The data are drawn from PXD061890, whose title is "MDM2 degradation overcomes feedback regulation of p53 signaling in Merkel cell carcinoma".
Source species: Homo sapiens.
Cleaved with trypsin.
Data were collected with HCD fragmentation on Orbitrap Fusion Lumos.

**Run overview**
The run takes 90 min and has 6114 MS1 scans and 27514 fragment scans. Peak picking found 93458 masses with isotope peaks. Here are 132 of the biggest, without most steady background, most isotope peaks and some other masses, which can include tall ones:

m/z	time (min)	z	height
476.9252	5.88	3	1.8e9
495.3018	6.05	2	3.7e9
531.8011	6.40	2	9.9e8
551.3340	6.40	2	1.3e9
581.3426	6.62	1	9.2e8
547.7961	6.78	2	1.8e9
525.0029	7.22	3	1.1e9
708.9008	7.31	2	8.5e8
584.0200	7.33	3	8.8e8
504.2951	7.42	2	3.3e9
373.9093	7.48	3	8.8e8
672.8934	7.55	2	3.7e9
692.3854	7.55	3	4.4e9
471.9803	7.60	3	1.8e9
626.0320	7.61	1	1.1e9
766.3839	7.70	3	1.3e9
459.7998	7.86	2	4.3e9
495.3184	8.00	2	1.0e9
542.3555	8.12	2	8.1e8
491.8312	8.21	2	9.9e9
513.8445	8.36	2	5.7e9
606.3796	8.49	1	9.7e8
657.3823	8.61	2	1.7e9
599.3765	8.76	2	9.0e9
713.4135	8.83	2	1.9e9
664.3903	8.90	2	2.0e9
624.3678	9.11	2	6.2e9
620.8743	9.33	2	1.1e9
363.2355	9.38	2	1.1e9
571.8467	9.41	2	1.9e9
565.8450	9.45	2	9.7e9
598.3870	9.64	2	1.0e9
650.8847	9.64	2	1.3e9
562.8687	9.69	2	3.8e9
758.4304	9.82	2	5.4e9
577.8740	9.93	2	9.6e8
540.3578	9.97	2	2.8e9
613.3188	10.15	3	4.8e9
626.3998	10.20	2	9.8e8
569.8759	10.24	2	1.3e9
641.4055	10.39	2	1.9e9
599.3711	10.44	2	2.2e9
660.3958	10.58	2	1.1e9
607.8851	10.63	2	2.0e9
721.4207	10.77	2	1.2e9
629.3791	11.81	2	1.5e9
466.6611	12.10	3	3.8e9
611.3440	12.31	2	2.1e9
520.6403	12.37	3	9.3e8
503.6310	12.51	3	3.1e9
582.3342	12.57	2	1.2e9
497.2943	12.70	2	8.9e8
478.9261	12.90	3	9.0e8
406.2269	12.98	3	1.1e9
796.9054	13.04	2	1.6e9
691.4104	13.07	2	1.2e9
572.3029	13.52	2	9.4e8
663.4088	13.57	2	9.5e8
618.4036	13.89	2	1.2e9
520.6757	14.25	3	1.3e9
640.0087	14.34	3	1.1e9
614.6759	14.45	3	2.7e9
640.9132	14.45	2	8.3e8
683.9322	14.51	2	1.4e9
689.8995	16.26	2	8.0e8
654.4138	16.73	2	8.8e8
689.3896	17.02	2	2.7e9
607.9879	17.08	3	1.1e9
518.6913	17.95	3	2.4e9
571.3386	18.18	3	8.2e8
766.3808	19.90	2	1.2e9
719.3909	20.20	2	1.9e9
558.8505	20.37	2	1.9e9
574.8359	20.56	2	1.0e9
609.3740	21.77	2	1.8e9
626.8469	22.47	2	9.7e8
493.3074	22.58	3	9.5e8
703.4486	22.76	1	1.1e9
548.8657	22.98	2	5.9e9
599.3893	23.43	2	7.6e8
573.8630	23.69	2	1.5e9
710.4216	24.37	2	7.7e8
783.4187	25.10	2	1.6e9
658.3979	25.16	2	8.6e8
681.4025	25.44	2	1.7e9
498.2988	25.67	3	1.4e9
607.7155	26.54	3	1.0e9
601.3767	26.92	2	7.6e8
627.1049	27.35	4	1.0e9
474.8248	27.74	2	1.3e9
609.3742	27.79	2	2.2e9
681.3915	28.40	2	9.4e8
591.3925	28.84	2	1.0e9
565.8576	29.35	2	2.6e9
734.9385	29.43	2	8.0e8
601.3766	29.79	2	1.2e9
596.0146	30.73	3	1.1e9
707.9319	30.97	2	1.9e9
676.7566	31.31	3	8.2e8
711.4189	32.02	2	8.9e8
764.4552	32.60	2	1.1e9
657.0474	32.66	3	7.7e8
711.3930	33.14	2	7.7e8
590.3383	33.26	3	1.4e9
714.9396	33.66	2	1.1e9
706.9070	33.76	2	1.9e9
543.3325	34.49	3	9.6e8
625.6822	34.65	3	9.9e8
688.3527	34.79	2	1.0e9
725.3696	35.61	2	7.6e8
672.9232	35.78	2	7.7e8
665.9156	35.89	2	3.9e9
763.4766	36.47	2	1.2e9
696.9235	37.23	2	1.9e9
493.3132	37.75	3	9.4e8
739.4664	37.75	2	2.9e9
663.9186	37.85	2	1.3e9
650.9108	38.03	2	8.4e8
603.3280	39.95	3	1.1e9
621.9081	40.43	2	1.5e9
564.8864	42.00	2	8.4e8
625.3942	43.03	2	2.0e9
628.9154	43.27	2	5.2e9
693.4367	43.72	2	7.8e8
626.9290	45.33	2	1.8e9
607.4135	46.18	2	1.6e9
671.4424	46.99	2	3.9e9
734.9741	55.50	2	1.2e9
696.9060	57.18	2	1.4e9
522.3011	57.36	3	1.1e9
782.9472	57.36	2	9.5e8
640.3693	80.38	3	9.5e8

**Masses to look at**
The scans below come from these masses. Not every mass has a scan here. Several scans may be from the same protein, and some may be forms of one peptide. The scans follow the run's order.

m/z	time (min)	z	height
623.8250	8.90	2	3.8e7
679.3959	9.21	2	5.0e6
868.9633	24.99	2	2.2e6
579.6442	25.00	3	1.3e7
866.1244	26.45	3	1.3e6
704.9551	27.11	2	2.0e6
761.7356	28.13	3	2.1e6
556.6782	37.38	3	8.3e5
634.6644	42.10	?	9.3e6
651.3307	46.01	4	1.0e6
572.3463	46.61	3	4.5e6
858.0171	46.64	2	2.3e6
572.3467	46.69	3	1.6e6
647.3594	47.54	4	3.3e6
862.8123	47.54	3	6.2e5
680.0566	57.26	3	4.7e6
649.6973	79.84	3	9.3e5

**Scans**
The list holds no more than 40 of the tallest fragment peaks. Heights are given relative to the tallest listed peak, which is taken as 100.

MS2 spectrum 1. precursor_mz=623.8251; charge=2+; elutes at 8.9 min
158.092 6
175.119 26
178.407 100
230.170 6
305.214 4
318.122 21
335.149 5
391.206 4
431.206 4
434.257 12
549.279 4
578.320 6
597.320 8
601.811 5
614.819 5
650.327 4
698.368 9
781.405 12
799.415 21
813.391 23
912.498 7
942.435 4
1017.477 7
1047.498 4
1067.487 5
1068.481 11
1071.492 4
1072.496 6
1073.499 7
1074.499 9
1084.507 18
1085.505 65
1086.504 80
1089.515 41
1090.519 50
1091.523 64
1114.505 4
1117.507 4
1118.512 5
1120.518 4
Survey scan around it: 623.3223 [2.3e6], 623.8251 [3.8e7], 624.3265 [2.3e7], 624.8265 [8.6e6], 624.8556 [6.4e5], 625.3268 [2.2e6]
Plausible peptides:
* (+304.21)-EYTTIC(+57.02)R - firm
Ions assigned:
* 175.12 = y1
* 335.15 = y2
* 549.28 = y4
* 650.33 = y5
* 813.39 = y6
* 434.26 = b1
* 597.32 = b2
* 698.37 = b3
* 799.42 = b4
* 912.50 = b5
* 158.09 = y1-17
* 318.12 = y2-17
* 431.21 = y3-17
* 781.41 = b4-18
* 614.82 = parent-18^2+
* 305.21 = tag ion

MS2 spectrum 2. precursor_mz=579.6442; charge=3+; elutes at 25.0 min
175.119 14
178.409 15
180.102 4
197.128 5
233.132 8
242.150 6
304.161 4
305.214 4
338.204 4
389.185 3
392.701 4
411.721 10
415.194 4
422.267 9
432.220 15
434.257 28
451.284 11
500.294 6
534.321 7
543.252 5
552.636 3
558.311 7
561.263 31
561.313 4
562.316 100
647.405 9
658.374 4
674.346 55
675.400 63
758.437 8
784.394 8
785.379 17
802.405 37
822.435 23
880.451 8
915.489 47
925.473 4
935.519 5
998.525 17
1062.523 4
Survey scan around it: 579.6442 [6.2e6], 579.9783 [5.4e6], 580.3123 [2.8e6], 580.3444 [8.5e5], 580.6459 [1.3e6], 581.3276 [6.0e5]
Plausible peptides:
* (+304.21)-EQIM(+15.99)LQIEQER - firm
Ions assigned:
* 175.12 = y1
* 304.16 = y2
* 432.22 = y3
* 561.26 = y4
* 674.35 = y5
* 802.41 = y6
* 915.49 = y7
* 1062.52 = y8
* 434.26 = b1
* 562.32 = b2
* 675.40 = b3
* 822.44 = b4
* 935.52 = b5
* 415.19 = y3-17
* 543.25 = y4-18
* 784.39 = y6-18
* 785.38 = y6-17
* 392.70 = y6-18^2+
* 998.53 = y8-64
* 658.37 = b3-17
* 758.44 = b4-64
* 534.32 = a2
* 647.41 = a3
* 558.31 = parent-64^3+
* 242.15 = internal QI
* 389.19 = internal QIM(+15.99)
* 305.21 = tag ion

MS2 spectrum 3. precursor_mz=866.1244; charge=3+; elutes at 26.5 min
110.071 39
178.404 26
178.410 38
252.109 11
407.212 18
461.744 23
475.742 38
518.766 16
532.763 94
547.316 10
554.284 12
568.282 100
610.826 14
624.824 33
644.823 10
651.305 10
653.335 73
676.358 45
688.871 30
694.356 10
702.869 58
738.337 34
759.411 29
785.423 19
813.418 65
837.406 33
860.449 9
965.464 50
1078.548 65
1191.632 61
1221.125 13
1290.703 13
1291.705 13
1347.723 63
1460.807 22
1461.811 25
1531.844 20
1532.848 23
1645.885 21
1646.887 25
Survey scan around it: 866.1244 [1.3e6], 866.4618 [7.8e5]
Plausible peptides: not identified

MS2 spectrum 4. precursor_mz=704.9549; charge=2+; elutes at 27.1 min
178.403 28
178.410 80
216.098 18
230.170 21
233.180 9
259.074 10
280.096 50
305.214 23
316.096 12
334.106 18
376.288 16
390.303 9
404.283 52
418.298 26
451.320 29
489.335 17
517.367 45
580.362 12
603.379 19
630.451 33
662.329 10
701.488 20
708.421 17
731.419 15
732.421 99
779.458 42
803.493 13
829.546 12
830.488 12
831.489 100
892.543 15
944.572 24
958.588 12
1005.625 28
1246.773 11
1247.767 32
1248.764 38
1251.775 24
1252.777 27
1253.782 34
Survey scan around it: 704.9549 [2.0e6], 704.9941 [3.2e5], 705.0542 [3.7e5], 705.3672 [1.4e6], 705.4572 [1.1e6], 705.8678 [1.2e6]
Plausible peptides:
* (+304.21)-VLIAQEK(+304.21) - firm
Ions assigned:
* 451.32 = y1
* 580.36 = y2
* 708.42 = y3
* 779.46 = y4
* 892.54 = y5
* 1005.63 = y6
* 404.28 = b1
* 517.37 = b2
* 630.45 = b3
* 701.49 = b4
* 829.55 = b5
* 958.59 = b6
* 376.29 = a1
* 305.21 = tag ion

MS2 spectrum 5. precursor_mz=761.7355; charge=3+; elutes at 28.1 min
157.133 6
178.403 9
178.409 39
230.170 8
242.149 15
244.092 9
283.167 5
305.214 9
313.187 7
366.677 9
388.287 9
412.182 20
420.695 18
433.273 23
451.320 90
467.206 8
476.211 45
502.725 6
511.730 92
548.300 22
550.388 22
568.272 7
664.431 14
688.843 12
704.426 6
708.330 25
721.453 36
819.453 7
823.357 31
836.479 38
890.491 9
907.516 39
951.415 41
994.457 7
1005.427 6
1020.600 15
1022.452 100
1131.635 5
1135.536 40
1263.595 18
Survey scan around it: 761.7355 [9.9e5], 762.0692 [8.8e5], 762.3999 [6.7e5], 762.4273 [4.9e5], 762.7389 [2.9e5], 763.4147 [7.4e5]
Plausible peptides:
* (+304.21)-QDC(+57.02)DQALQLADGNVK(+304.21) - firm
Ions assigned:
* 451.32 = y1
* 550.39 = y2
* 664.43 = y3
* 721.45 = y4
* 836.48 = y5
* 907.52 = y6
* 1020.60 = y7
* 433.27 = b1
* 548.30 = b2
* 708.33 = b3
* 823.36 = b4
* 951.42 = b5
* 1022.45 = b6
* 1135.54 = b7
* 1263.60 = b8
* 704.43 = y4-17
* 819.45 = y5-17
* 890.49 = y6-17
* 1131.64 = y8-17
* 1005.43 = b6-17
* 994.46 = a6
* 242.15 = internal LQ
* 244.09 = internal DQ
* 313.19 = internal QAL
* 305.21 = tag ion

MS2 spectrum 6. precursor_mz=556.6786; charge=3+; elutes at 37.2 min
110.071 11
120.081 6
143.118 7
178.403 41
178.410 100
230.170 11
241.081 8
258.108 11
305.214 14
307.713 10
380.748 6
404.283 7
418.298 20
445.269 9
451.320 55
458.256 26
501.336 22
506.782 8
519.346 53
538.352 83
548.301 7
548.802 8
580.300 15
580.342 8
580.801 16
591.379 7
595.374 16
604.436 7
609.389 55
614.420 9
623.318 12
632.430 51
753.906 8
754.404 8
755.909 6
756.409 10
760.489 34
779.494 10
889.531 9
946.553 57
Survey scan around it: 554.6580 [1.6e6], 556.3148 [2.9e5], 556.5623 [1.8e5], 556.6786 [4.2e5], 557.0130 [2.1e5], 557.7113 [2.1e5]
Plausible peptides:
* (+304.21)-LTIQEGLASK(+304.21) - firm
Ions assigned:
* 451.32 = y1
* 538.35 = y2
* 609.39 = y3
* 779.49 = y5
* 418.30 = b1
* 519.35 = b2
* 632.43 = b3
* 760.49 = b4
* 889.53 = b5
* 946.55 = b6
* 591.38 = y3-18
* 501.34 = b2-18
* 614.42 = b3-18
* 604.44 = a3
* 258.11 = internal QE
* 305.21 = tag ion

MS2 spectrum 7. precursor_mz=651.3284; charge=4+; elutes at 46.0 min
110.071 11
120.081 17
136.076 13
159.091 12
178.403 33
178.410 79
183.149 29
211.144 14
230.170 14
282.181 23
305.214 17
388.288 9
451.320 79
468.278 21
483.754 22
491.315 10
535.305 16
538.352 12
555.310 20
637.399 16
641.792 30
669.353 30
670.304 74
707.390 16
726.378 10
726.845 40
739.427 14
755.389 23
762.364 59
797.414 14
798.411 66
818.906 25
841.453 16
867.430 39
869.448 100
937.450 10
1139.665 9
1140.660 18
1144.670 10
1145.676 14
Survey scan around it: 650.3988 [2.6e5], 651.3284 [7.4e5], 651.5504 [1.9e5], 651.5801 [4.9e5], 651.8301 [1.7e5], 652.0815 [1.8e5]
Plausible peptides:
* (+304.21)-YSWGAPLAIGPGGHDAC(+57.02)DK(+304.21) plus a sodium ion in place of a proton (+21.982 Da), site not determined - good
Ions assigned:
* 451.32 = y1
* 726.38 = y3
* 797.41 = y4
* 641.79 = y9^2+
* 670.30 = y10^2+
* 726.85 = y11^2+
* 762.36 = y12^2+
* 818.91 = y13^2+
* 867.43 = y14^2+
* 468.28 = b1
* 555.31 = b2
* 798.41 = b4
* 869.45 = b5
* 841.45 = a5
* 183.15 = internal PL-28
* 211.14 = internal PL
* 282.18 = internal APL
* 110.07 = imm H
* 136.08 = imm Y
* 159.09 = imm W
* 305.21 = tag ion

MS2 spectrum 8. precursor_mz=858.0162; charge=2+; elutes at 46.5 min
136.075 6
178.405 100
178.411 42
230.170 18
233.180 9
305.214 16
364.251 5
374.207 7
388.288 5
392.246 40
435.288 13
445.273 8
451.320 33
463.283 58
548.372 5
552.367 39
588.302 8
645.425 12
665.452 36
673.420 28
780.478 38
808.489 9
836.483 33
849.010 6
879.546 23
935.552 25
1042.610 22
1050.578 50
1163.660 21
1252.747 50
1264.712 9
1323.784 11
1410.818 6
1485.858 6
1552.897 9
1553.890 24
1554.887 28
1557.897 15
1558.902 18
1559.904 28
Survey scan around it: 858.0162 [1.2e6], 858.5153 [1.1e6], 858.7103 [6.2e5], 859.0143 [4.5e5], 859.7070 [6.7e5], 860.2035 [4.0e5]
Plausible peptides:
* (+304.21)-SAPLYVDITK(+304.21) - firm
Ions assigned:
* 451.32 = y1
* 552.37 = y2
* 665.45 = y3
* 780.48 = y4
* 879.55 = y5
* 1042.61 = y6
* 1252.75 = y8
* 1323.78 = y9
* 392.25 = b1
* 463.28 = b2
* 673.42 = b4
* 836.48 = b5
* 935.55 = b6
* 1050.58 = b7
* 1163.66 = b8
* 1264.71 = b9
* 445.27 = b2-18
* 364.25 = a1
* 435.29 = a2
* 645.43 = a4
* 808.49 = a5
* 849.01 = parent-18^2+
* 374.21 = internal PLY
* 588.30 = internal PLYVD
* 136.08 = imm Y
* 305.21 = tag ion

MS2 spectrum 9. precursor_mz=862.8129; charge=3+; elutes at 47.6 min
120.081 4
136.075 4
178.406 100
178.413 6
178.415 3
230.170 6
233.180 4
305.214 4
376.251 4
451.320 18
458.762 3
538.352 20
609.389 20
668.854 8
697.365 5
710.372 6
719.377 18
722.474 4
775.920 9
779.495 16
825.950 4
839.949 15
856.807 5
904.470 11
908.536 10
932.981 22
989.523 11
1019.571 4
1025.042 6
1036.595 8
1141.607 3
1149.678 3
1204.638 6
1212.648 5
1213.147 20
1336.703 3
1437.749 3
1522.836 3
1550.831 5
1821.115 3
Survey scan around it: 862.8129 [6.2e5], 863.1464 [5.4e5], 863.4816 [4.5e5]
Compared with scan 6, the neutral mass is about 918.40 Da heavier. Shared peaks include that scan's y1, y2, y3 and y5. Shifted by that mass: that scan's b1 to 1336.70 (b9 here), b2 to 1437.75 (b10 here), b3 to 1550.83 (b11 here).
Plausible peptides:
* (+304.21)-ATGRPEC(+57.02)FLTIQEGLASK(+304.21) - firm
Ions assigned:
* 451.32 = y1
* 538.35 = y2
* 609.39 = y3
* 722.47 = y4
* 779.50 = y5
* 908.54 = y6
* 1036.60 = y7
* 1149.68 = y8
* 376.25 = b1
* 458.76 = b6^2+
* 1336.70 = b9
* 668.85 = b9^2+
* 1437.75 = b10
* 719.38 = b10^2+
* 1550.83 = b11
* 775.92 = b11^2+
* 839.95 = b12^2+
* 904.47 = b13^2+
* 932.98 = b14^2+
* 989.52 = b15^2+
* 1025.04 = b16^2+
* 1019.57 = y7-17
* 710.37 = b10-18^2+
* 1522.84 = a11
* 856.81 = parent-18^3+
* 120.08 = imm F
* 305.21 = tag ion

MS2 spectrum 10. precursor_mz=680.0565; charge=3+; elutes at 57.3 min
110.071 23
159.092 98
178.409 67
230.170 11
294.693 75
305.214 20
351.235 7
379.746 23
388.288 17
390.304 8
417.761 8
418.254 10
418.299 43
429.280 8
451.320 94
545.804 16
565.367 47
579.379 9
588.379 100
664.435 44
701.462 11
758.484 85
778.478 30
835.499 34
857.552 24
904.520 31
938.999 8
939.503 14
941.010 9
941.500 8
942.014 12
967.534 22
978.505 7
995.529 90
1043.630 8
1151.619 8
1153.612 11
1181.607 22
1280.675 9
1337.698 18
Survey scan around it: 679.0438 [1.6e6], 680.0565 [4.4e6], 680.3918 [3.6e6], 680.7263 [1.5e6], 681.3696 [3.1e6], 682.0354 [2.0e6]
Plausible peptides:
* (+304.21)-IFVNGC(+57.02)WVGIHK(+304.21) - firm
Ions assigned:
* 451.32 = y1
* 588.38 = y2
* 294.69 = y2^2+
* 701.46 = y3
* 351.24 = y3^2+
* 758.48 = y4
* 379.75 = y4^2+
* 857.55 = y5
* 429.28 = y5^2+
* 1043.63 = y6
* 418.30 = b1
* 565.37 = b2
* 664.44 = b3
* 778.48 = b4
* 835.50 = b5
* 995.53 = b6
* 1181.61 = b7
* 1280.68 = b8
* 1337.70 = b9
* 978.51 = b6-17
* 390.30 = a1
* 967.53 = a6
* 1153.61 = a7
* 110.07 = imm H
* 159.09 = imm W
* 305.21 = tag ion

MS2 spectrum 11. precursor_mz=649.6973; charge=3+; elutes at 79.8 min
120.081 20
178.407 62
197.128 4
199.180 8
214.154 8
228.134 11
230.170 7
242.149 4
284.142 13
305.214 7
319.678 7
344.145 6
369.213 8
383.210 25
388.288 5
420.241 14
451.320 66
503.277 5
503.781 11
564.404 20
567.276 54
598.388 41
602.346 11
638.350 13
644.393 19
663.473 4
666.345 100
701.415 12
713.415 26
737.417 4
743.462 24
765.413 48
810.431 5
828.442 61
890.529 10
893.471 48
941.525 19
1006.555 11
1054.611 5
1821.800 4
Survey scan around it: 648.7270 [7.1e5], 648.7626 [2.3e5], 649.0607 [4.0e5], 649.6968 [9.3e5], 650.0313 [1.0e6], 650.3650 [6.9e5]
Plausible peptides:
* (+304.21)-DM(+15.99)VVQLIDDFK(+304.21) - firm
Ions assigned:
* 451.32 = y1
* 598.39 = y2
* 713.42 = y3
* 828.44 = y4
* 941.53 = y5
* 1054.61 = y6
* 420.24 = b1
* 567.28 = b2
* 666.35 = b3
* 765.41 = b4
* 893.47 = b5
* 1006.56 = b6
* 810.43 = y4-18
* 503.28 = b2-64
* 602.35 = b3-64
* 701.42 = b4-64
* 638.35 = a3
* 737.42 = a4
* 214.15 = internal QL-28
* 228.13 = internal VQ
* 242.15 = internal QL
* 344.15 = internal IDD
* 120.08 = imm F
* 305.21 = tag ion

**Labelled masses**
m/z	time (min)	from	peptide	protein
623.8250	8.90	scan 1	(+304.21)-EYTTIC(+57.02)R	PRKRA
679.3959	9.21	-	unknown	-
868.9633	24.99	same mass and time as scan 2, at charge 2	(+304.21)-EQIM(+15.99)LQIEQER	MAP7D2
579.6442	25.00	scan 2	(+304.21)-EQIM(+15.99)LQIEQER	MAP7D2
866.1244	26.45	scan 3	unknown	-
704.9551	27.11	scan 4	(+304.21)-VLIAQEK(+304.21)	POLR2B
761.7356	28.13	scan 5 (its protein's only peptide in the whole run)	(+304.21)-QDC(+57.02)DQALQLADGNVK(+304.21)	SPAG1 (rests on one peptide)
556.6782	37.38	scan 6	(+304.21)-LTIQEGLASK(+304.21)	MPHOSPH10
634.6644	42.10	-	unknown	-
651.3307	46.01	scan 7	(+304.21)-YSWGAPLAIGPGGHDAC(+57.02)DK(+304.21), carrying a sodium ion in place of a proton (+21.982 Da) at an undetermined site	MAP7D2
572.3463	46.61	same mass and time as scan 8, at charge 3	(+304.21)-SAPLYVDITK(+304.21)	POLR2B
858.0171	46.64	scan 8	(+304.21)-SAPLYVDITK(+304.21)	POLR2B
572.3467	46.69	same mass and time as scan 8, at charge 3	(+304.21)-SAPLYVDITK(+304.21)	POLR2B
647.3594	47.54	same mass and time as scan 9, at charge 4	(+304.21)-ATGRPEC(+57.02)FLTIQEGLASK(+304.21)	MPHOSPH10
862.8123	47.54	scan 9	(+304.21)-ATGRPEC(+57.02)FLTIQEGLASK(+304.21)	MPHOSPH10
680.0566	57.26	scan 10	(+304.21)-IFVNGC(+57.02)WVGIHK(+304.21)	POLR2B
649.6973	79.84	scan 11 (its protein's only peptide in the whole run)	(+304.21)-DM(+15.99)VVQLIDDFK(+304.21)	SRPK2 (rests on one peptide)

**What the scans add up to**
- Scans 2 and 7: 2 peptides of MAP7 domain-containing protein 2 (MAP7D2, Q96T17). These scans cover residues 147-165 and 527-537 of its 732 residues.
- Scans 4, 8 and 10: 3 peptides of DNA-directed RNA polymerase II subunit RPB2 (POLR2B, P30876). These scans cover residues 121-130, 193-199 and 567-578 of its 1174 residues.
- Scans 6 and 9: 2 peptides of U3 small nucleolar ribonucleoprotein protein MPP10 (MPHOSPH10, O00566). These scans cover residues 21-38 of its 681 residues.